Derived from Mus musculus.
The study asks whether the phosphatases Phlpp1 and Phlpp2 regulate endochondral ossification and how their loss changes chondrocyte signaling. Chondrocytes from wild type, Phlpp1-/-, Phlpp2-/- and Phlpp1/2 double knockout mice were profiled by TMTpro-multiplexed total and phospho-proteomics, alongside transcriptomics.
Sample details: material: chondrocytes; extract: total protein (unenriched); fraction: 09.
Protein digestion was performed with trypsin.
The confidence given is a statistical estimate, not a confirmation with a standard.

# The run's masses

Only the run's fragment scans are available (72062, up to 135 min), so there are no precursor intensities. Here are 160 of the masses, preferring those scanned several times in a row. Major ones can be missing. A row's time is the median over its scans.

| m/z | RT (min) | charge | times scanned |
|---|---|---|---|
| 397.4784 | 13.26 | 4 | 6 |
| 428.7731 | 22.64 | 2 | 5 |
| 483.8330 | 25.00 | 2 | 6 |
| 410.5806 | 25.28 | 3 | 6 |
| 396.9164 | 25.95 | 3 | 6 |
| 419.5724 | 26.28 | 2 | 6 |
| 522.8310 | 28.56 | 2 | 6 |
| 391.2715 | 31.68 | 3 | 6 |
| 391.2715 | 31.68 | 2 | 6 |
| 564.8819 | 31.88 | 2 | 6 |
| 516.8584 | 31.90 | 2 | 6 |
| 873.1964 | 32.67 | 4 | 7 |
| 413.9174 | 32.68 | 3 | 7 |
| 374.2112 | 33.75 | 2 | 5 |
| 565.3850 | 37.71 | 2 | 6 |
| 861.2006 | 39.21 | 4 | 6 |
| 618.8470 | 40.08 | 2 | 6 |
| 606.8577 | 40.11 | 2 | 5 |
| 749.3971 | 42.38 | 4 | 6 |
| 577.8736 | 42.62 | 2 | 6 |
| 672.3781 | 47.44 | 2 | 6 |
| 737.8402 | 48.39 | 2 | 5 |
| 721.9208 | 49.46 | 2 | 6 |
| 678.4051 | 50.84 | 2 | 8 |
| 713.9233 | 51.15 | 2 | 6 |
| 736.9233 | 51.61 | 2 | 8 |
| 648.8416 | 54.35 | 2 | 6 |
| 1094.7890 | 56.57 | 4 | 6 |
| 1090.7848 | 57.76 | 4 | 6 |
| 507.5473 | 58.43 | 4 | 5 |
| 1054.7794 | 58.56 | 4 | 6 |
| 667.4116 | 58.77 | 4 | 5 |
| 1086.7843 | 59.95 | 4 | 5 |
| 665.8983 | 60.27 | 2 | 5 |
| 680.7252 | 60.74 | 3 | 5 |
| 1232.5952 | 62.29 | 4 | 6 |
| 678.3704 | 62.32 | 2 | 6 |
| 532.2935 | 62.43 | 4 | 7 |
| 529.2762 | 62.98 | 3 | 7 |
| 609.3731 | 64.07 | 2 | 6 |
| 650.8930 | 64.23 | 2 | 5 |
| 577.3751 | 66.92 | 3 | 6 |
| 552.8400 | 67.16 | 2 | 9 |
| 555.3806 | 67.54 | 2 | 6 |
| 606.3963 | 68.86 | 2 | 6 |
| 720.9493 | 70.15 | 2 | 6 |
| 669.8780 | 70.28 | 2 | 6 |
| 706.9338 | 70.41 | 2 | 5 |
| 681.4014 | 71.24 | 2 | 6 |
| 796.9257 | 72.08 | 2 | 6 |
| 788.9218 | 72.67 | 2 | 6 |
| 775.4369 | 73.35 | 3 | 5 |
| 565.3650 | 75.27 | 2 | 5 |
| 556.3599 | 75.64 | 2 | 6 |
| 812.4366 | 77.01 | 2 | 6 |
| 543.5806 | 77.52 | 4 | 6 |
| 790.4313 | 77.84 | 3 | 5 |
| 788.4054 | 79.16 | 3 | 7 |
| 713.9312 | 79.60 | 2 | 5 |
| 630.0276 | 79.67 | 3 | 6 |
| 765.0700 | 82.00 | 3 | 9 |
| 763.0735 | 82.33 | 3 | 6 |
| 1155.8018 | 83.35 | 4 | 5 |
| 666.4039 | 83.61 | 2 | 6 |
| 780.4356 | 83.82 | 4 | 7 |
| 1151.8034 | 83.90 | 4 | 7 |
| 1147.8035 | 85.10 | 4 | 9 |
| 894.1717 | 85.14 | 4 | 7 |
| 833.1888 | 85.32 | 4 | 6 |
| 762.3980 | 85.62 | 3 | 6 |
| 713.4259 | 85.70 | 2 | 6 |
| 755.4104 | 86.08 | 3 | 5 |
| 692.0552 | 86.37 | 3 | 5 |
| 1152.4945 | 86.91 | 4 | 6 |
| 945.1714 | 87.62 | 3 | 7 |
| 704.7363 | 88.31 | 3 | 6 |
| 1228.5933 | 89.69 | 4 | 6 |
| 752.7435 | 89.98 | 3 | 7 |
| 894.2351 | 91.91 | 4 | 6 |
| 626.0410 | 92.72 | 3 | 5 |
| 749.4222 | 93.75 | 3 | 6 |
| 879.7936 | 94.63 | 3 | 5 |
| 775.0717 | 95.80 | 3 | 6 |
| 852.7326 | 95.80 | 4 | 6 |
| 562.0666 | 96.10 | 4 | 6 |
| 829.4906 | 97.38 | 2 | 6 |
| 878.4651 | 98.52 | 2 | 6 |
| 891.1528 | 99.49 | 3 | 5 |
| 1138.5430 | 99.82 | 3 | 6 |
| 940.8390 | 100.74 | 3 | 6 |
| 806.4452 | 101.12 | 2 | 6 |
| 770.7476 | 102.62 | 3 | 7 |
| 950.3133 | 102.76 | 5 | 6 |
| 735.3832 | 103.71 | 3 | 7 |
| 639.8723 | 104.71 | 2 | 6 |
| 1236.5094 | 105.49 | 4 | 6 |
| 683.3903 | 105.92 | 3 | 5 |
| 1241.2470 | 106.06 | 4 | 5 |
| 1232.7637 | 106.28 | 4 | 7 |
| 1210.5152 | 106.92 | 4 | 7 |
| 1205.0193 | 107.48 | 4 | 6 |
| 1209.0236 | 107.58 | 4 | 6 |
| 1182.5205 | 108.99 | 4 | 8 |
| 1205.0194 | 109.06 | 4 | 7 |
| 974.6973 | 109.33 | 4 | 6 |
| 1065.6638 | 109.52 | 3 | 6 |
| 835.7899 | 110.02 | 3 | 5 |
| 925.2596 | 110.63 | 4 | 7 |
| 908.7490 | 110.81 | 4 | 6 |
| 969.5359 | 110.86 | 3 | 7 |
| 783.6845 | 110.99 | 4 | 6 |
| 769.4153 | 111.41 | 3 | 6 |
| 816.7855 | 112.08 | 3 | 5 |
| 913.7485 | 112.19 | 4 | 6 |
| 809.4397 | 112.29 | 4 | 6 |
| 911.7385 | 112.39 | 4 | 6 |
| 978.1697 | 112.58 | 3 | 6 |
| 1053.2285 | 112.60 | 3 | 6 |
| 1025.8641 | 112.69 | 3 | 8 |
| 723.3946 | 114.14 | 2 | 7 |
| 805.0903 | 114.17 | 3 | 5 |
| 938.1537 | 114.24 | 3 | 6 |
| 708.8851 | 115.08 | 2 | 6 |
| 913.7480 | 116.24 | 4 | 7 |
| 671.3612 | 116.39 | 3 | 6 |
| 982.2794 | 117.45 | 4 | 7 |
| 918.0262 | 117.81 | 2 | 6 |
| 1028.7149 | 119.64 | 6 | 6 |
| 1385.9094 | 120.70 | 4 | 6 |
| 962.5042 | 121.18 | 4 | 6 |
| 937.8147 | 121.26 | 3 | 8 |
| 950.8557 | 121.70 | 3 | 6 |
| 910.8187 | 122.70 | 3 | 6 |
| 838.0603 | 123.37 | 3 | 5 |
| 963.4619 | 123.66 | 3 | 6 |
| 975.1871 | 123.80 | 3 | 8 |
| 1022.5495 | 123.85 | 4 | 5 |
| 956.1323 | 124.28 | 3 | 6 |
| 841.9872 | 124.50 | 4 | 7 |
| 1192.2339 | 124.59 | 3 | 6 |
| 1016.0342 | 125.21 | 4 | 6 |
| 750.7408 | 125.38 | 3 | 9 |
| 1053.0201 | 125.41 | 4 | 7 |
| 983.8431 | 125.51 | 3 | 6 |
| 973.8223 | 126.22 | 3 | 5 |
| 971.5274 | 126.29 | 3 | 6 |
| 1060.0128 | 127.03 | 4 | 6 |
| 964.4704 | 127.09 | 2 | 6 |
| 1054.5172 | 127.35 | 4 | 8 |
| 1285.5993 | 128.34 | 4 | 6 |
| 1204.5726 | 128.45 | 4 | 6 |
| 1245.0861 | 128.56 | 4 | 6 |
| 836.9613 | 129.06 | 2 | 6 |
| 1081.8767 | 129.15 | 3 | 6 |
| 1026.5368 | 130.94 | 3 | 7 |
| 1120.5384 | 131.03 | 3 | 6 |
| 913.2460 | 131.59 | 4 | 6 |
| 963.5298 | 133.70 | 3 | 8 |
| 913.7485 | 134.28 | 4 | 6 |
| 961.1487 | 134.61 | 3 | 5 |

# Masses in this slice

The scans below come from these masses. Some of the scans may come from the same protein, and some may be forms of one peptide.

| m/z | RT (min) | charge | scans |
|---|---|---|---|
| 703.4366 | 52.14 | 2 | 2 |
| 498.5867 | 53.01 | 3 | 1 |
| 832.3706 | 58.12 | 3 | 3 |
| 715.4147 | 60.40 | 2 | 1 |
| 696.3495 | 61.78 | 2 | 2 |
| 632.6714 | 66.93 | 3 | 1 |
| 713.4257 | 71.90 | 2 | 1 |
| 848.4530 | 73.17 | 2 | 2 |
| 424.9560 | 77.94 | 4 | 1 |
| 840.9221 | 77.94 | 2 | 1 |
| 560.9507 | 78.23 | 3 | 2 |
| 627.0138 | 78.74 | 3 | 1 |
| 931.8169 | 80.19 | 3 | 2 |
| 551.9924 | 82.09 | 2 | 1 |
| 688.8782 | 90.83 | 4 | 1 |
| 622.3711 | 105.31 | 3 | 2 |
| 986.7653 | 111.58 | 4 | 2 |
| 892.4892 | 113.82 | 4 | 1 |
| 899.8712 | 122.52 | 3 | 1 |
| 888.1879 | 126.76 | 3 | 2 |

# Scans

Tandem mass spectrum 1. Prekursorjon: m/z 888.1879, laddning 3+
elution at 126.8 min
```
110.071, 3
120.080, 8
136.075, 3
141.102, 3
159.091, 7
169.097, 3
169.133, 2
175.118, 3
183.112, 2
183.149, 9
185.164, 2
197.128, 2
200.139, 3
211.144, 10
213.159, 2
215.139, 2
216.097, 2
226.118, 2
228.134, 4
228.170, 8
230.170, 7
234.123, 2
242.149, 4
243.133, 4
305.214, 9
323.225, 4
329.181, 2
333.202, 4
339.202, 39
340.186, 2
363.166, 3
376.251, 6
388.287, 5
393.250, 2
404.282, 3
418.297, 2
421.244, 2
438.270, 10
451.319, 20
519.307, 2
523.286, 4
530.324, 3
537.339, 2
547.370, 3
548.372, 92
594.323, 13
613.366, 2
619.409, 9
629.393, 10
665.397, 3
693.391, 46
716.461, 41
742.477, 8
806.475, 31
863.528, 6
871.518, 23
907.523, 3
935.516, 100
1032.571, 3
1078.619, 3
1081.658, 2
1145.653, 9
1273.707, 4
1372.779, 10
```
Proposed peptide: (+304.21)-AM(+15.99)AVLEPLQVVITNFPAPK(+304.21)
Confidence in the match: 99%
Could also be: nothing close
Protein: Glutamine--tRNA ligase (Qars1, Q8BML9)
Identified fragments: 120.080 immonium F, 141.102 int(PA-CO), 169.097 int(PA), 183.149 int(PL-CO), 185.164 int(VL-CO), 197.128 int(IT-H2O), 200.139 int(QV-CO), 211.144 int(PL), 213.159 int(VL), 215.139 int(IT), 216.097 int(TN), 228.134 int(QV), 242.149 int(LQ), 243.133 int(LE), 305.214 cleaved tag, 329.181 int(ITN), 339.202 int(PLQ), 340.186 int(LEP), 363.166 int(TNF), 376.251 b1+, 438.270 int(PLQV), 451.319 y1+, 523.286 b2+, 530.324 b3-CH4SO+, 537.339 int(PLQVV), 548.372 y2+, 594.323 b3+, 619.409 y3+, 629.393 b4-CH4SO+, 665.397 a4+, 693.391 b4+, 716.461 y4+, 742.477 b5-CH4SO+, 806.475 b5+, 863.528 y5+, 871.518 b6-CH4SO+, 907.523 a6+, 935.516 b6+, 1032.571 b7+, 1078.619 y7+, 1081.658 b8-CH4SO+, 1145.653 b8+, 1273.707 b9+, 1372.779 b10+

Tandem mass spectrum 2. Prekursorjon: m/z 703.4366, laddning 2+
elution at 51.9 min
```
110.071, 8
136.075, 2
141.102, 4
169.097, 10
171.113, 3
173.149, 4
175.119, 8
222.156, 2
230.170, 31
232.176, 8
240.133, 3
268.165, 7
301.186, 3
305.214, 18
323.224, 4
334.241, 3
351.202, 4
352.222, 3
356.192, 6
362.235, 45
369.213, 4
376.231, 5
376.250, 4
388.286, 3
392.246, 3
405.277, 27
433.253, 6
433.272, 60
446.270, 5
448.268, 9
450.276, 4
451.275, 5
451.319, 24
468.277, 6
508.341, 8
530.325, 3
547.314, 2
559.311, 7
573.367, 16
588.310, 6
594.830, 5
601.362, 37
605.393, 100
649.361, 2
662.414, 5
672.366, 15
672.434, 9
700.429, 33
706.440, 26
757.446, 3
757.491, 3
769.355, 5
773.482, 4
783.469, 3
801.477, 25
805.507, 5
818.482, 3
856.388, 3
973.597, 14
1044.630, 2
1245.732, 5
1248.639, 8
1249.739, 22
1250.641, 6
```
Proposed peptide: (+304.21)-GAPAVTPGK(+304.21)
Confidence in the match: 99%
Could also be: nothing close
Protein: Treacle protein (Tcof1, O08784)
Identified fragments: 141.102 int(AP-CO), 169.097 int(AP), 171.113 int(AV), 240.133 int(APA), 268.165 int(PAV), 305.214 cleaved tag, 334.241 a1+, 362.235 b1+, 369.213 int(PAVT), 405.277 a2+, 433.272 b2+, 451.319 y1+, 508.341 y2+, 530.325 b3+, 573.367 a4+, 601.362 b4+, 605.393 y3+, 672.434 a5+, 700.429 b5+, 706.440 y4+, 773.482 a6+, 783.469 b6-H2O+, 801.477 b6+, 805.507 y5+, 973.597 y7+, 1044.630 y8+

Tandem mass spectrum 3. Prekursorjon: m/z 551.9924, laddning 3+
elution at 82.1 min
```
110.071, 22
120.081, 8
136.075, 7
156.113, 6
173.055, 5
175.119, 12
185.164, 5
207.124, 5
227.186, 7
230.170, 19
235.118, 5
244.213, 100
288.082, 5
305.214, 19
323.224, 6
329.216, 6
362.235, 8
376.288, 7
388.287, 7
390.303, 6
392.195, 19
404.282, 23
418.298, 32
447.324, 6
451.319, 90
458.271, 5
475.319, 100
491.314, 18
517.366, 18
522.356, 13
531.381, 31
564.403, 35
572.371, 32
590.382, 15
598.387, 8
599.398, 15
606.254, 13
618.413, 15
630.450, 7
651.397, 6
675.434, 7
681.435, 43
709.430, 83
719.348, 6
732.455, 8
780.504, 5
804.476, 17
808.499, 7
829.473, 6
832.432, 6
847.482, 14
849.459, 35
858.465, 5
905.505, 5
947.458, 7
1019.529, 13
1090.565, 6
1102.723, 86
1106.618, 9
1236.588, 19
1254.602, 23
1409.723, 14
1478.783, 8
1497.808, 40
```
Proposed peptide: (+304.21)-LLSGGDDGALK(+304.21)
Confidence in the match: 99%
Could also be: nothing close
Protein: Glutamate-rich WD repeat-containing protein 1 (Grwd1, Q810D6)
Identified fragments: 288.082 int(GDD), 305.214 cleaved tag, 390.303 a1+, 418.298 b1+, 451.319 y1+, 531.381 b2+, 564.403 y2+, 618.413 b3+, 675.434 b4+, 732.455 b5+, 829.473 b6-H2O+, 847.482 b6+, 1019.529 b8+, 1090.565 b9+

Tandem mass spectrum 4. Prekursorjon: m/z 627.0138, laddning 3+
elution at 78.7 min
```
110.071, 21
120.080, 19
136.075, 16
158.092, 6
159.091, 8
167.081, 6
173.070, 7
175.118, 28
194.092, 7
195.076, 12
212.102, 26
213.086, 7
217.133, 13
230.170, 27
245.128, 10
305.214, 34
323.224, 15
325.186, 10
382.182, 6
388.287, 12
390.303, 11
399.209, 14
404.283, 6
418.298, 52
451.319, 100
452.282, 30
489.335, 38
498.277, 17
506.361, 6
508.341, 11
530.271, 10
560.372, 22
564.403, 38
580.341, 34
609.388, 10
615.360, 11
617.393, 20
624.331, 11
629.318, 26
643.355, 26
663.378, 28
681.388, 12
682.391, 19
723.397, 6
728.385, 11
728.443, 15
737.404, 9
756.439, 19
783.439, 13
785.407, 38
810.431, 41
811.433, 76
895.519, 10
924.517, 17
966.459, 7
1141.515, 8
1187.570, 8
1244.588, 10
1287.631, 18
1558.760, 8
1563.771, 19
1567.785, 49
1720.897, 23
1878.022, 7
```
Compared with scan 3, this peptide measures about 225.06 Da heavier. Recurring here: that scan's y1+ and y2+. Moved by the same mass: that scan's b1+ to 643.355 (b5+ here), b2+ to 756.439 (b6+ here), b8+ to 1244.588 (b12+ here).
Proposed peptide: REPFLLSGGDDGALK(+304.21)
Confidence in the match: 99%
Could also be: nothing close
Protein: Glutamate-rich WD repeat-containing protein 1 (Grwd1, Q810D6)
Identified fragments: 120.080 immonium F, 305.214 cleaved tag, 451.319 y1+, 530.271 b4+, 564.403 y2+, 615.360 a5+, 643.355 b5+, 728.443 a6+, 756.439 b6+, 1187.570 b11+, 1244.588 b12+

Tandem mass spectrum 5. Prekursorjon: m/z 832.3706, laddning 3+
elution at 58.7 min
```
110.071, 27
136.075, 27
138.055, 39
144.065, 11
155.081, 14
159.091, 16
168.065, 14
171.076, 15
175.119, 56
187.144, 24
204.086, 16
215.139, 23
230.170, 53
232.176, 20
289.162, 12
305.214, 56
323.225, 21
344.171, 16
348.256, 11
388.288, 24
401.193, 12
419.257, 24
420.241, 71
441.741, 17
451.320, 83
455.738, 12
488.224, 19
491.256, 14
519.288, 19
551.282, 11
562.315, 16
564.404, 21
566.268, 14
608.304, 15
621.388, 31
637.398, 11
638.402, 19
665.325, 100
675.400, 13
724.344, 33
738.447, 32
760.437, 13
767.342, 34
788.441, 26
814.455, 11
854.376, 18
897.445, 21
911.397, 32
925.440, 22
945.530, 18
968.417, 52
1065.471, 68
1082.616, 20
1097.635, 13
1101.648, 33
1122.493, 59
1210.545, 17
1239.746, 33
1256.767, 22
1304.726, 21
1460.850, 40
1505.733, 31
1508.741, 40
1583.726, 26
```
Proposed peptide: (+304.21)-N(+0.98)MGGPYGGGNYGPGGSGGSGGYGGR
Confidence in the match: 98%
Could also be: nothing close
Protein: Heterogeneous nuclear ribonucleoproteins A2/B1 (Hnrnpa2b1, O88569)
Identified fragments: 136.075 immonium Y, 175.119 y1+, 289.162 y3+, 305.214 cleaved tag, 420.241 b1+, 551.282 b2+, 566.268 y6+, 608.304 b3+, 665.325 b4+, 767.342 y9+, 854.376 y10+, 897.445 a6+, 911.397 y11+, 925.440 b6+, 968.417 y12+, 1065.471 y13+, 1122.493 y14+, 1210.545 b10+

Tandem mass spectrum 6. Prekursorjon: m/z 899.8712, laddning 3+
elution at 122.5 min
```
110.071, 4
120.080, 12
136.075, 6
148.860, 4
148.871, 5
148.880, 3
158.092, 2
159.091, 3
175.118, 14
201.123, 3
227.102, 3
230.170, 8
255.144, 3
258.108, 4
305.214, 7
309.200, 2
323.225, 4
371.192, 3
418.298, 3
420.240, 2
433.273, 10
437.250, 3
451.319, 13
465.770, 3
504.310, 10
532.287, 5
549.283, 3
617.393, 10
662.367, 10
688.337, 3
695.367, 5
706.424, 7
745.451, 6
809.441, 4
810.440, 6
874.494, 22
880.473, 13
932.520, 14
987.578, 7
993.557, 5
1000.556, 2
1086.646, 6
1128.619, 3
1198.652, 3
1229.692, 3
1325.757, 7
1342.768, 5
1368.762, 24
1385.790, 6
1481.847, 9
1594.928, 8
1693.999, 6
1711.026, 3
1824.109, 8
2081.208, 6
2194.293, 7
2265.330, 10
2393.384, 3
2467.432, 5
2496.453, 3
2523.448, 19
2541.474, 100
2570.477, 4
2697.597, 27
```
Proposed peptide: (+304.21)-QALQEIVILPSLRPELFTGLR
Confidence in the match: 99%
Could also be: nothing close
Protein: Spastin (Spast, Q9QYY8)
Identified fragments: 120.080 immonium F, 158.092 y1-NH3+, 175.118 y1+, 201.123 int(SL), 227.102 int(PE), 258.108 int(QE), 305.214 cleaved tag, 371.192 int(LQE), 433.273 b1+, 504.310 b2+, 617.393 b3+, 706.424 y6+, 745.451 b4+, 874.494 b5+, 932.520 y8+, 987.578 b6+, 1086.646 b7+, 1368.762 y12-NH3+, 1385.790 y12+, 1481.847 y13-NH3+, 1594.928 y14-NH3+, 1693.999 y15-NH3+, 1711.026 y15+, 1824.109 y16+, 2081.208 y18+, 2194.293 y19+, 2265.330 y20+, 2393.384 b19-NH3+, 2697.597 precursor+
Likely co-fragmented peptide: (+304.21)-DELFALEQSC(+57.02)AQVVLQAANER (3+, m/z 899.13): 549.283 b2+, 662.367 b3+, 688.337 y6+, 809.441 b4+, 880.473 b5+, 993.557 b6+, 1198.652 y11+

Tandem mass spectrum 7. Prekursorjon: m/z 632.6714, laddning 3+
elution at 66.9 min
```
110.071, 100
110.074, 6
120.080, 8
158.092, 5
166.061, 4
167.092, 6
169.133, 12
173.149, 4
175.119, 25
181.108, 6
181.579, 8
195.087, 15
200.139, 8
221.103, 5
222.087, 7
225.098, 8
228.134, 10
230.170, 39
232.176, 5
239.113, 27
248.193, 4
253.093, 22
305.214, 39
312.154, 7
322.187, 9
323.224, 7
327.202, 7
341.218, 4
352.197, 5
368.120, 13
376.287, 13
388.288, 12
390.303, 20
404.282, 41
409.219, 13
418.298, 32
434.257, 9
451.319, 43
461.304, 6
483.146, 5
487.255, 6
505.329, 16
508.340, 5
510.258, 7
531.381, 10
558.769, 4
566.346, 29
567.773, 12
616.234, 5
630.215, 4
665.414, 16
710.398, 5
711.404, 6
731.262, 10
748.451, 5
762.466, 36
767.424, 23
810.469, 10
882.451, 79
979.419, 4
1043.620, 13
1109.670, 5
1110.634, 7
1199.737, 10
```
Proposed peptide: (+304.21)-VTFDDHDPVDK(+304.21)
Confidence in the match: 99%
Could also be: nothing close
Protein: Heterogeneous nuclear ribonucleoproteins A2/B1 (Hnrnpa2b1, O88569)
Identified fragments: 110.071 immonium H, 120.080 immonium F, 225.098 int(DH-CO), 253.093 int(DH), 305.214 cleaved tag, 312.154 int(DPV), 368.120 int(DDH), 376.287 a1+, 404.282 b1+, 451.319 y1+, 483.146 int(DDHD), 505.329 b2+, 510.258 b6++, 558.769 b7-H2O++, 566.346 y2+, 567.773 b7++, 665.414 y3+, 762.466 y4+, 767.424 b4+, 882.451 b5+

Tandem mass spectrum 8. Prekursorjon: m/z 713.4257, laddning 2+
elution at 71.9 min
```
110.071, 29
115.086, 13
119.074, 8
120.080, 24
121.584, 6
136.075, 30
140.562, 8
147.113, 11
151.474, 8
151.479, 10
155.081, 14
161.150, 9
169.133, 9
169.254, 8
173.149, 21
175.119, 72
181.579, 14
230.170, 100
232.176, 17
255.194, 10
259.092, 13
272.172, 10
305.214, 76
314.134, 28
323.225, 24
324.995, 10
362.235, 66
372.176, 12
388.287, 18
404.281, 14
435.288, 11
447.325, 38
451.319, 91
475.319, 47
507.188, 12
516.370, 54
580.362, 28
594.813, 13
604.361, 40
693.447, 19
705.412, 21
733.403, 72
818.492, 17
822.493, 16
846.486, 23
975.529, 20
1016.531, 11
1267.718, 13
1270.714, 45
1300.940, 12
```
Proposed peptide: (+304.21)-GIEELEK(+304.21)
Confidence in the match: 85%
Could also be: (+304.21)-GLEEIEK(+304.21) 5%; (+304.21)-GLEELEK(+304.21) 5%
Mass alone cannot separate the I and L versions.
Protein: Spastin (Spast, Q9QYY8) (or a close relative)
Identified fragments, assuming the first: 305.214 cleaved tag, 362.235 b1+, 372.176 int(IEE), 447.325 a2+, 451.319 y1+, 475.319 b2+, 580.362 y2+, 604.361 b3+, 693.447 y3+, 705.412 a4+, 733.403 b4+, 818.492 a5+, 822.493 y4+, 846.486 b5+, 975.529 b6+

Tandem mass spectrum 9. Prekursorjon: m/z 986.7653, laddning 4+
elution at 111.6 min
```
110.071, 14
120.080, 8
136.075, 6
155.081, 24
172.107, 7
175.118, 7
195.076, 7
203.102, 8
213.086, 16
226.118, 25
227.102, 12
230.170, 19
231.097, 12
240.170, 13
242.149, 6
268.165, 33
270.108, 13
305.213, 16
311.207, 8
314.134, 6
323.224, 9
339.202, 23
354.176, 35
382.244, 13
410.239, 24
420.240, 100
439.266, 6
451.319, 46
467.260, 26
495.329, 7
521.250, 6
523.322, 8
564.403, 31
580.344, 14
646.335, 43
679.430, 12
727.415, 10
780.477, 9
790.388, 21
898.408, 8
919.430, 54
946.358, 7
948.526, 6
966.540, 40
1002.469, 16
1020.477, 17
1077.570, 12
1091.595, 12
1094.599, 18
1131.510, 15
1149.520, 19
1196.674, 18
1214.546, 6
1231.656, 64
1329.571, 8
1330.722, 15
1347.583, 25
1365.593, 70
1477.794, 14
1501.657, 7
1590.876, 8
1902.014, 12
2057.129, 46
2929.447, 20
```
Proposed peptide: (+304.21)-DPESGETETDPGLAALPQQLLFVHQGETDLK(+304.21)
Confidence in the match: 99%
Could also be: nothing close
Protein: Glutamate-rich WD repeat-containing protein 1 (Grwd1, Q810D6)
Identified fragments: 110.071 immonium H, 120.080 immonium F, 155.081 int(PG), 203.102 int(ET-CO), 213.086 int(DP), 226.118 int(PQ), 227.102 int(PE), 231.097 int(ET), 242.149 int(QL), 268.165 int(PGL), 270.108 int(DPG), 305.213 cleaved tag, 314.134 int(PES), 339.202 int(LPQ), 354.176 int(PQQ), 410.239 int(ALPQ), 420.240 b1+, 451.319 y1+, 467.260 int(LPQQ), 523.322 int(PGLAAL), 564.403 y2+, 580.344 int(PQQLL), 646.335 b3+, 679.430 y3+, 727.415 int(PQQLLF), 780.477 y4+, 790.388 b5+, 919.430 b6+, 948.526 y6-H2O+, 966.540 y6+, 1002.469 b7-H2O+, 1020.477 b7+, 1077.570 y7-NH3+, 1094.599 y7+, 1131.510 b8-H2O+, 1149.520 b8+, 1231.656 y8+, 1330.722 y9+, 1347.583 b10-H2O+, 1365.593 b10+, 1477.794 y10+, 1501.657 b12-H2O+, 1590.876 y11+, 2057.129 y15+

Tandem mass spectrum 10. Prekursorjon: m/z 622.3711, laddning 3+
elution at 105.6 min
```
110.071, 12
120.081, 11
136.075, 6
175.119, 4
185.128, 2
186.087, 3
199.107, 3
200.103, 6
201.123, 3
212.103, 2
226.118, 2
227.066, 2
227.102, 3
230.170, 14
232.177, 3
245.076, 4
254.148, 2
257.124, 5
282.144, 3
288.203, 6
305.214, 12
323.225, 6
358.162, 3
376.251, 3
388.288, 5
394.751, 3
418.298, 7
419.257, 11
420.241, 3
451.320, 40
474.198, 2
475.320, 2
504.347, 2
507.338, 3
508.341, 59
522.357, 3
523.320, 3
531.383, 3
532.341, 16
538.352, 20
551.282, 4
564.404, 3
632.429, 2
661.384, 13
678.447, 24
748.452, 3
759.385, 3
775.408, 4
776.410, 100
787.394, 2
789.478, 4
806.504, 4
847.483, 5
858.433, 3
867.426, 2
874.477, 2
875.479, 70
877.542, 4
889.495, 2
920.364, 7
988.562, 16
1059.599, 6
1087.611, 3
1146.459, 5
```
Proposed peptide: no peptide assigned

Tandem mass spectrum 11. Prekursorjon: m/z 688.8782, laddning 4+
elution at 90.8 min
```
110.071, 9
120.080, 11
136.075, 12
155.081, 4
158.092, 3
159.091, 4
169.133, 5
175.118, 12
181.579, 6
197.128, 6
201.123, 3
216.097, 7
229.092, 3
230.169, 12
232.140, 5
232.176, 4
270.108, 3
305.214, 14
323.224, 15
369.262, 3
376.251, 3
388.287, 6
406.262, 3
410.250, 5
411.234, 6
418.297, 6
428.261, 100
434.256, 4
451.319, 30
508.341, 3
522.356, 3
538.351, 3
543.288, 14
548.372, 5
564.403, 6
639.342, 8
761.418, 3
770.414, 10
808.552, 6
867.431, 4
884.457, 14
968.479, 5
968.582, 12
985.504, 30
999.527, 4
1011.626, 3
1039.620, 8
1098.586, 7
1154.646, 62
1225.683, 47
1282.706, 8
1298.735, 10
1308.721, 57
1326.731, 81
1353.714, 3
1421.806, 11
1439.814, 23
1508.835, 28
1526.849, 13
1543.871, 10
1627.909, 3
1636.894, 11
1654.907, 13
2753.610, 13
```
Proposed peptide: (+304.21)-K(+304.21)AC(+57.02)ADATLSQITNNIDPVGR
Confidence in the match: 99%
Could also be: nothing close
Protein: Guanine nucleotide-binding protein G(I)/G(S)/G(T) subunit beta-1 (Gnb1, P62874)
Identified fragments: 158.092 y1-NH3+, 169.133 int(PV-CO), 175.118 y1+, 197.128 int(PV), 201.123 int(LS), 216.097 int(SQ), 229.092 int(NN), 232.140 y2+, 305.214 cleaved tag, 369.262 b1++, 410.250 y4-H2O+, 411.234 y4-NH3+, 428.261 y4+, 543.288 y5+, 639.342 y6-NH3+, 770.414 y7+, 808.552 b2+, 867.431 y8-NH3+, 884.457 y8+, 968.479 y9-NH3+, 968.582 b3+, 985.504 y9+, 1011.626 a4+, 1039.620 b4+, 1098.586 y10+, 1154.646 b5+, 1225.683 b6+, 1298.735 a7+, 1308.721 b7-H2O+, 1326.731 b7+, 1421.806 b8-H2O+, 1439.814 b8+, 1508.835 b9-H2O+, 1526.849 b9+, 1636.894 b10-H2O+, 1654.907 b10+

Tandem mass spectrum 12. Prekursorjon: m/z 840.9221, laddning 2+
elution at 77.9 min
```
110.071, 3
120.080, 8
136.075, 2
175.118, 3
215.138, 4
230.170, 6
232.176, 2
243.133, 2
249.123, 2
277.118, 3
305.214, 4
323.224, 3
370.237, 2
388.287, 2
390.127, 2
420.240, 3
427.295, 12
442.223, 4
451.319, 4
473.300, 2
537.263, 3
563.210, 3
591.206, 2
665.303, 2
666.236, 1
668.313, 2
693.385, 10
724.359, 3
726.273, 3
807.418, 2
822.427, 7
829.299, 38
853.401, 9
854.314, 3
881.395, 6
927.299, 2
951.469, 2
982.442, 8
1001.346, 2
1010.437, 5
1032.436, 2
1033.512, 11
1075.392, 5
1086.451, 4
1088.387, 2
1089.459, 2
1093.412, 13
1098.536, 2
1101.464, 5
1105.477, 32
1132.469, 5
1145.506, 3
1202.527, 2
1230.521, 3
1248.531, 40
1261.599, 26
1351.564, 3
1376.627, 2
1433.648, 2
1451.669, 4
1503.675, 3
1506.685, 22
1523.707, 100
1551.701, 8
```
Proposed peptide: (+304.21)-DYFEEYGK(+304.21) and a sodium ion in place of a proton (+21.982 Da), position not fixed by the fragments
Confidence in the match: 40%
Could also be: nothing close
Protein: Heterogeneous nuclear ribonucleoproteins A2/B1 (Hnrnpa2b1, O88569), if the peptide is right
Identified fragments: 120.080 immonium F, 136.075 immonium Y, 305.214 cleaved tag, 420.240 b1+, 451.319 y1+, 822.427 y4+, 951.469 y5+, 982.442 a5+, 1010.437 b5+, 1098.536 y6+, 1202.527 a7+, 1230.521 b7+, 1261.599 y7+

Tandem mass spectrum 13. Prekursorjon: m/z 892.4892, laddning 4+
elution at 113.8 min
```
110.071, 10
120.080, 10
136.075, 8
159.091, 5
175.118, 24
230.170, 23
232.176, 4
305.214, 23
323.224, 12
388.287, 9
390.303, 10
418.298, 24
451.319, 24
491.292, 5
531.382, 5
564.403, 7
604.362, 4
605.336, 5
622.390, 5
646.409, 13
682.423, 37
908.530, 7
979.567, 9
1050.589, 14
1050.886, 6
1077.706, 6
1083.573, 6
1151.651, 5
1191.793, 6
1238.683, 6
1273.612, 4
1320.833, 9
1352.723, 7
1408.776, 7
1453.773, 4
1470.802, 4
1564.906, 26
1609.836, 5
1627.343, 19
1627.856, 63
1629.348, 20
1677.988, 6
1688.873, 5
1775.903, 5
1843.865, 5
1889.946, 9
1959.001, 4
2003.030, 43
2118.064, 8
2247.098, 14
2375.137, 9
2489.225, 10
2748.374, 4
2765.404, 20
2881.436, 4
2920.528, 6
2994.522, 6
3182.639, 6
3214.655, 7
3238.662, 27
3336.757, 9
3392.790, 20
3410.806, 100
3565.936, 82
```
Proposed peptide: (+304.21)-IIDK(+304.21)LEEDINSSMTNSTAASRPPVTLR
Confidence in the match: 99%
Could also be: nothing close
Protein: Poly(rC)-binding protein 1 (Pcbp1, P60335)
Identified fragments: 175.118 y1+, 305.214 cleaved tag, 390.303 a1+, 418.298 b1+, 531.382 b2+, 646.409 b3+, 682.423 y6+, 908.530 y8-NH3+, 979.567 y9-NH3+, 1151.651 y11-NH3+, 1191.793 b5+, 1238.683 y12-NH3+, 1320.833 b6+, 1352.723 y13-NH3+, 1453.773 y14-NH3+, 1470.802 y14+, 1564.906 b8+, 1677.988 b9+, 1688.873 y16+, 1775.903 y17+, 1889.946 y18+, 2003.030 y19+, 2118.064 y20+, 2247.098 y21+, 2489.225 y23+, 3392.790 b26+

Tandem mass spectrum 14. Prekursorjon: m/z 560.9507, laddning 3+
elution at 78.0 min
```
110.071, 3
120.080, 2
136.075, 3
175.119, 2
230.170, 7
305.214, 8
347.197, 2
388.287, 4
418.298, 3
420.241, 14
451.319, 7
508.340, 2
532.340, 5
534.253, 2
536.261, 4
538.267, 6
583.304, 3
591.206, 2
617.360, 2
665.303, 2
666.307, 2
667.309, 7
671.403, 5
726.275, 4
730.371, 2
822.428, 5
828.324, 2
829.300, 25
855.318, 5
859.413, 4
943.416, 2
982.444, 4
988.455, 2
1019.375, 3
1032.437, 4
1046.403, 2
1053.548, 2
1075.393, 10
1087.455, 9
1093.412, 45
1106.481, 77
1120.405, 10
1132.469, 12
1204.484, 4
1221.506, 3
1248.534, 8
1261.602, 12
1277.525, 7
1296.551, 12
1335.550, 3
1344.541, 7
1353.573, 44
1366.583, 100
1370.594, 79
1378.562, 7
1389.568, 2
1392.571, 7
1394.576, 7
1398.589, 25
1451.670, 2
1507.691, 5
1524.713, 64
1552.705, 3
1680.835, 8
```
Proposed peptide: (+304.21)-DYFEEYGK(+304.21) with a sodium ion in place of a proton (+21.982 Da); the site is not settled
Confidence in the match: 40%
Could also be: nothing close
Protein: Heterogeneous nuclear ribonucleoproteins A2/B1 (Hnrnpa2b1, O88569), if the peptide is right
Identified fragments: 120.080 immonium F, 136.075 immonium Y, 305.214 cleaved tag, 420.241 b1+, 451.319 y1+, 508.340 y2+, 583.304 b2+, 671.403 y3+, 730.371 b3+, 822.428 y4+, 859.413 b4+, 1261.602 y7+, 1680.835 precursor+

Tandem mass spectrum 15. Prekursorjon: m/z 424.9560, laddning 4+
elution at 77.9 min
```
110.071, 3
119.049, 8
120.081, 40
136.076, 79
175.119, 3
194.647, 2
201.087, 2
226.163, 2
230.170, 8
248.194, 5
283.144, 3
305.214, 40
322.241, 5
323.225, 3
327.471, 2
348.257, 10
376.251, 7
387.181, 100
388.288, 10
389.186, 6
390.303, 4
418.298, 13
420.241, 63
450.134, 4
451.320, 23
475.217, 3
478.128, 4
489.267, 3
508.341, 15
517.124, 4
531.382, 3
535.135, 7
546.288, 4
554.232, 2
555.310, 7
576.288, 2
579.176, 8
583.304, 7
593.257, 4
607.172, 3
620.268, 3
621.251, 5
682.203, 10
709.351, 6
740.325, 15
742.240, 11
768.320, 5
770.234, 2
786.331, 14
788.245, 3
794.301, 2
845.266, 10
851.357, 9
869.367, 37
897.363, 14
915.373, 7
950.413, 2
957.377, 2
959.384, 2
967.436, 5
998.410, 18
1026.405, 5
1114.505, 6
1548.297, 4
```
Proposed peptide: (+304.21)-DYFEEYGK(+304.21) + a calcium ion in place of two protons (+37.947 Da) (site open)
Confidence in the match: 90%
Could also be: nothing close
Protein: Heterogeneous nuclear ribonucleoproteins A2/B1 (Hnrnpa2b1, O88569)
Identified fragments: 120.081 immonium F, 136.076 immonium Y, 226.163 y1++, 305.214 cleaved tag, 420.241 b1+, 451.320 y1+, 475.217 y5-H2O++, 478.128 int(YFE(+37.95)), 508.341 y2+, 517.124 int(E(+37.95)EYG), 555.310 a2+, 583.304 b2+, 607.172 int(YFE(+37.95)E), 869.367 a4+, 897.363 b4+, 950.413 y5-NH3+, 967.436 y5+, 998.410 a5+, 1026.405 b5+, 1114.505 y6+

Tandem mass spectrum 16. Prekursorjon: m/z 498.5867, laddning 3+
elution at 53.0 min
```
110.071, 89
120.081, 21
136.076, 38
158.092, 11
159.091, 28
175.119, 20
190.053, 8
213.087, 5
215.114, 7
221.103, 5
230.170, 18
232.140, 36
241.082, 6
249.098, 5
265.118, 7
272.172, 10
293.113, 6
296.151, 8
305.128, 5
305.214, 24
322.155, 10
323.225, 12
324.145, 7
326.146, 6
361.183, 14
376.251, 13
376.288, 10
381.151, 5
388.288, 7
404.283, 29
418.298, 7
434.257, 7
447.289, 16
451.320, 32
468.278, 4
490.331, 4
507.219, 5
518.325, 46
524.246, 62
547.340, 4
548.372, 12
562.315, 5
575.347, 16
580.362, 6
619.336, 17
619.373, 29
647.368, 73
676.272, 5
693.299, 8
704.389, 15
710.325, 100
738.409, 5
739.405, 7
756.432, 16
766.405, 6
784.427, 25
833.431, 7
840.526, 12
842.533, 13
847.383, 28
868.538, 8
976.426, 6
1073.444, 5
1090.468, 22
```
Proposed peptide: (+304.21)-VNEHWYEGR
Confidence in the match: 99%
Could also be: nothing close
Protein: Vinexin (Sorbs3, Q9R1Z8)
Identified fragments: 110.071 immonium H, 136.076 immonium Y, 158.092 y1-NH3+, 159.091 immonium W, 175.119 y1+, 215.114 y2-NH3+, 232.140 y2+, 265.118 int(YE-CO), 293.113 int(YE), 296.151 int(HW-CO), 305.214 cleaved tag, 324.145 int(HW), 326.146 y7+++, 361.183 y3+, 376.288 a1+, 381.151 int(NEH), 404.283 b1+, 490.331 a2+, 507.219 y4-NH3+, 518.325 b2+, 524.246 y4+, 619.373 a3+, 647.368 b3+, 693.299 y5-NH3+, 710.325 y5+, 756.432 a4+, 784.427 b4+, 847.383 y6+, 976.426 y7+, 1073.444 y8-NH3+, 1090.468 y8+

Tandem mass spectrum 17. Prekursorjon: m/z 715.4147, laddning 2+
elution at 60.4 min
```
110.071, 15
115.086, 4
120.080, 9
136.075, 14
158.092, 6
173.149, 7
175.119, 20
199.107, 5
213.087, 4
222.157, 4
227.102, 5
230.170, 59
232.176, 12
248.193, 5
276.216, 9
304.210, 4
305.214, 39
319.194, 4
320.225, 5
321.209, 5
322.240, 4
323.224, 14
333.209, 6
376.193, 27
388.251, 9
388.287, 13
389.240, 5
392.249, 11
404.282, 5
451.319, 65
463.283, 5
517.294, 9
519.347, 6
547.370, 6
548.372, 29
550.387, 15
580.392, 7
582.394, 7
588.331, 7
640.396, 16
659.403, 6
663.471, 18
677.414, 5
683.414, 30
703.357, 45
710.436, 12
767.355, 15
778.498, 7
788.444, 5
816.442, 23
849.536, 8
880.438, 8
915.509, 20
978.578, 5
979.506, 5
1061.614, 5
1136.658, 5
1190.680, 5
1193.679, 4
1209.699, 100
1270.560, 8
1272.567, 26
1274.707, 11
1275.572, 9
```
Proposed peptide: (+304.21)-M(+15.99)EADLVK(+304.21)
Confidence in the match: 99%
Could also be: nothing close
Protein: Glutamine--tRNA ligase (Qars1, Q8BML9)
Identified fragments: 305.214 cleaved tag, 451.319 y1+, 517.294 b2-CH4SO+, 550.387 y2+, 588.331 b3-CH4SO+, 663.471 y3+, 683.414 precursor-CH4SO++, 703.357 b4-CH4SO+, 767.355 b4+, 778.498 y4+, 816.442 b5-CH4SO+, 849.536 y5+, 880.438 b5+, 915.509 b6-CH4SO+, 978.578 y6+, 979.506 b6+

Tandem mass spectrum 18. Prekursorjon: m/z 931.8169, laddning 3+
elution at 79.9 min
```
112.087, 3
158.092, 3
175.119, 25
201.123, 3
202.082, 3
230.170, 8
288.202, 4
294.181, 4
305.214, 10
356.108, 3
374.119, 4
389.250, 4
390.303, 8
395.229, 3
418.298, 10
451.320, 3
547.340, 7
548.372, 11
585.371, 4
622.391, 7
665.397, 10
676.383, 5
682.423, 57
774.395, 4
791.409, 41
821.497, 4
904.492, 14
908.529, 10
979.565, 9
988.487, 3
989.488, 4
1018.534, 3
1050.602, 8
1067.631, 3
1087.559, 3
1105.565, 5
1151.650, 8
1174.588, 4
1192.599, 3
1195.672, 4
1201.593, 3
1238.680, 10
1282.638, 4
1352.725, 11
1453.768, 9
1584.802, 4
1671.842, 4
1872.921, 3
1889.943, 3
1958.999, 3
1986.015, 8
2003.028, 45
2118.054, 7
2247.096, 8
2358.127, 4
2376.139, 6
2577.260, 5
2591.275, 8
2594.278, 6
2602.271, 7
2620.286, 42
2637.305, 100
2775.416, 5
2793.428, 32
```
Compared with scan 13, the neutral mass is about 773.50 Da lighter. Recurring here: that scan's b1+, y1+, y6+, y18+, y19+, y20+ and y21+. Shifted by that mass: that scan's b6+ to 547.340 (b2+ here), b8+ to 791.409 (b4+ here), b9+ to 904.492 (b5+ here).
Proposed peptide: (+304.21)-LEEDINSSMTNSTAASRPPVTLR
Confidence in the match: 99%
Could also be: nothing close
Protein: Poly(rC)-binding protein 1 (Pcbp1, P60335)
Identified fragments: 112.087 immonium R-NH3, 158.092 y1-NH3+, 175.119 y1+, 201.123 int(VT), 202.082 int(NS), 288.202 y2+, 294.181 int(PPV), 305.214 cleaved tag, 356.108 int(EED-H2O), 374.119 int(EED), 389.250 y3+, 390.303 a1+, 395.229 int(PPVT), 418.298 b1+, 547.340 b2+, 585.371 y5+, 665.397 y6-NH3+, 676.383 b3+, 682.423 y6+, 791.409 b4+, 821.497 y7-NH3+, 904.492 b5+, 908.529 y8-NH3+, 979.565 y9-NH3+, 1018.534 b6+, 1050.602 y10-NH3+, 1067.631 y10+, 1087.559 b7-H2O+, 1105.565 b7+, 1151.650 y11-NH3+, 1174.588 b8-H2O+, 1192.599 b8+, 1238.680 y12-NH3+, 1352.725 y13-NH3+, 1453.768 y14-NH3+, 1584.802 y15-NH3+, 1671.842 y16-NH3+, 1872.921 y18-NH3+, 1889.943 y18+, 1986.015 y19-NH3+, 2003.028 y19+, 2118.054 y20+, 2247.096 y21+, 2358.127 y22-H2O+, 2376.139 y22+, 2602.271 b22-NH3+, 2793.428 precursor+

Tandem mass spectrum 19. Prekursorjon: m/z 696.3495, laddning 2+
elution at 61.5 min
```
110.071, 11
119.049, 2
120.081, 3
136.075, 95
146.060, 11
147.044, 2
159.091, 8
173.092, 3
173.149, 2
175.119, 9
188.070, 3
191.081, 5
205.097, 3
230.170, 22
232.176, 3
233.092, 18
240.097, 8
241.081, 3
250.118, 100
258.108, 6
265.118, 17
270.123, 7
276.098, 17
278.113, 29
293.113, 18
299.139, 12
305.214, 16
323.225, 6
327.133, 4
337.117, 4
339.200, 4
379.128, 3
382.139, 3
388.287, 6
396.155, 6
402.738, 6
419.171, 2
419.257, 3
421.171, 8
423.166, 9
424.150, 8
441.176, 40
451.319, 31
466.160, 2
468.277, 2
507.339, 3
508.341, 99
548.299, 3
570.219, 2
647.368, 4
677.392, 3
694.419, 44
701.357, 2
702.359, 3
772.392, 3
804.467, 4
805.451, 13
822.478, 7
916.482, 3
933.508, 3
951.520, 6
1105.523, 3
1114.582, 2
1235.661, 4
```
Proposed peptide: NYYEQWGK(+304.21)
Confidence in the match: 99%
Could also be: nothing close
Protein: Heterogeneous nuclear ribonucleoproteins A2/B1 (Hnrnpa2b1, O88569)
Identified fragments: 136.075 immonium Y, 159.091 immonium W, 240.097 int(EQ-H2O), 250.118 a2+, 258.108 int(EQ), 265.118 int(YE-CO), 278.113 b2+, 293.113 int(YE), 299.139 int(YY-CO), 305.214 cleaved tag, 327.133 int(YY), 421.171 int(YEQ), 423.166 b3-H2O+, 424.150 b3-NH3+, 441.176 b3+, 451.319 y1+, 508.341 y2+, 570.219 b4+, 677.392 y3-NH3+, 694.419 y3+, 804.467 y4-H2O+, 805.451 y4-NH3+, 822.478 y4+, 933.508 y5-H2O+, 951.520 y5+, 1114.582 y6+

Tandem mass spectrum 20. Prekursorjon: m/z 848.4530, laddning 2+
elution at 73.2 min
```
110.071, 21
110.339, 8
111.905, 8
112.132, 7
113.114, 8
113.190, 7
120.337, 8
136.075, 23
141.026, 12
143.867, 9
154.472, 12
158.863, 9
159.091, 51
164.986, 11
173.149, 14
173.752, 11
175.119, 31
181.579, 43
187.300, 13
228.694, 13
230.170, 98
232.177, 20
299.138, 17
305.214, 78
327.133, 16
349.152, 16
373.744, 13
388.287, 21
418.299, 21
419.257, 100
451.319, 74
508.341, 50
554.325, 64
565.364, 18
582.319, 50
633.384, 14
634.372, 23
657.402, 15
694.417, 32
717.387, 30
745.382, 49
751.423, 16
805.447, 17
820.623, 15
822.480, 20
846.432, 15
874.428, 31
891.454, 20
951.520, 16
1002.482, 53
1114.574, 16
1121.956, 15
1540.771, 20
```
Compared with scan 19, the neutral mass is about 304.21 Da heavier. Shared peaks include scan 19's y1+, y2+, y3+, y4+, y5+ and y6+. Shifted by that mass: that scan's b2+ to 582.319, b3+ to 745.382, b4+ to 874.428.
Proposed peptide: (+304.21)-NYYEQWGK(+304.21)
Confidence in the match: 99%
Could also be: nothing close
Protein: Heterogeneous nuclear ribonucleoproteins A2/B1 (Hnrnpa2b1, O88569)
Identified fragments: 136.075 immonium Y, 159.091 immonium W, 299.138 int(YY-CO), 305.214 cleaved tag, 327.133 int(YY), 419.257 b1+, 451.319 y1+, 508.341 y2+, 554.325 a2+, 582.319 b2+, 694.417 y3+, 717.387 a3+, 745.382 b3+, 805.447 y4-NH3+, 822.480 y4+, 846.432 a4+, 874.428 b4+, 951.520 y5+, 1002.482 b5+, 1114.574 y6+

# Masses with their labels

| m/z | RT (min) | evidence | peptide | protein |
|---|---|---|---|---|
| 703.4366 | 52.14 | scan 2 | (+304.21)-GAPAVTPGK(+304.21) | Tcof1 |
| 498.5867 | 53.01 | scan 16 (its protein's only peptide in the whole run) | (+304.21)-VNEHWYEGR | Sorbs3 (rests on one peptide) |
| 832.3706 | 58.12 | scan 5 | (+304.21)-N(+0.98)MGGPYGGGNYGPGGSGGSGGYGGR | Hnrnpa2b1 |
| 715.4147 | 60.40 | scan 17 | (+304.21)-M(+15.99)EADLVK(+304.21) | Qars1 |
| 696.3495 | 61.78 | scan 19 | NYYEQWGK(+304.21) | Hnrnpa2b1 |
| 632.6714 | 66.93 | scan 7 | (+304.21)-VTFDDHDPVDK(+304.21) | Hnrnpa2b1 |
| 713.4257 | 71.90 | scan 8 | (+304.21)-GIEELEK(+304.21) | Spast (or a close relative) |
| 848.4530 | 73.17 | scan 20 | (+304.21)-NYYEQWGK(+304.21) | Hnrnpa2b1 |
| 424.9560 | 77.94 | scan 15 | (+304.21)-DYFEEYGK(+304.21) and a calcium ion in place of two protons (+37.947 Da), position not fixed by the fragments | Hnrnpa2b1 |
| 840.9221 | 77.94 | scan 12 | (+304.21)-DYFEEYGK(+304.21), carrying a sodium ion in place of a proton (+21.982 Da) at an undetermined site (only a guess) | Hnrnpa2b1, if the peptide is right |
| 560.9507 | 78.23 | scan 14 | (+304.21)-DYFEEYGK(+304.21) and a sodium ion in place of a proton (+21.982 Da), position not fixed by the fragments (only a guess) | Hnrnpa2b1, if the peptide is right |
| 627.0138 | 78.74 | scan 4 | REPFLLSGGDDGALK(+304.21) | Grwd1 |
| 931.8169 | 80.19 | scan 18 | (+304.21)-LEEDINSSMTNSTAASRPPVTLR | Pcbp1 |
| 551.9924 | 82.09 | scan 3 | (+304.21)-LLSGGDDGALK(+304.21) | Grwd1 |
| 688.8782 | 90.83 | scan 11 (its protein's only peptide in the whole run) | (+304.21)-K(+304.21)AC(+57.02)ADATLSQITNNIDPVGR | Gnb1 (rests on one peptide) |
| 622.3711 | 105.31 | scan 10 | not assigned | - |
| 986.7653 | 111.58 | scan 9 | (+304.21)-DPESGETETDPGLAALPQQLLFVHQGETDLK(+304.21) | Grwd1 |
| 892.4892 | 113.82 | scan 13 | (+304.21)-IIDK(+304.21)LEEDINSSMTNSTAASRPPVTLR | Pcbp1 |
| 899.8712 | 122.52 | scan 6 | (+304.21)-QALQEIVILPSLRPELFTGLR | Spast |
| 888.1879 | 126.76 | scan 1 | (+304.21)-AM(+15.99)AVLEPLQVVITNFPAPK(+304.21) | Qars1 |

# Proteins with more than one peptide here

- Scans 1 and 17: 2 peptides of Glutamine--tRNA ligase (Qars1, Q8BML9). These scans cover residues 181-187 and 568-586 of its 775 residues.
- Scans 3, 4 and 9: 3 peptides of Glutamate-rich WD repeat-containing protein 1 (Grwd1, Q810D6). These scans cover residues 319-333 and 388-418 of its 446 residues.
- Scans 5, 7, 15, 19 and 20: 4 peptides of Heterogeneous nuclear ribonucleoproteins A2/B1 (Hnrnpa2b1, O88569). These scans cover residues 39-46, 130-137, 158-168 and 326-350 of its 353 residues. Scans 12 and 14 may belong here too.
- Scans 6 and 8: 2 peptides of Spastin (Spast, Q9QYY8). These scans cover residues 150-156 and 350-370 of its 614 residues. 1 of the peptides could also come from a close relative.
- Scans 13 and 18: 2 peptides of Poly(rC)-binding protein 1 (Pcbp1, P60335). These scans cover residues 75-101 of its 356 residues.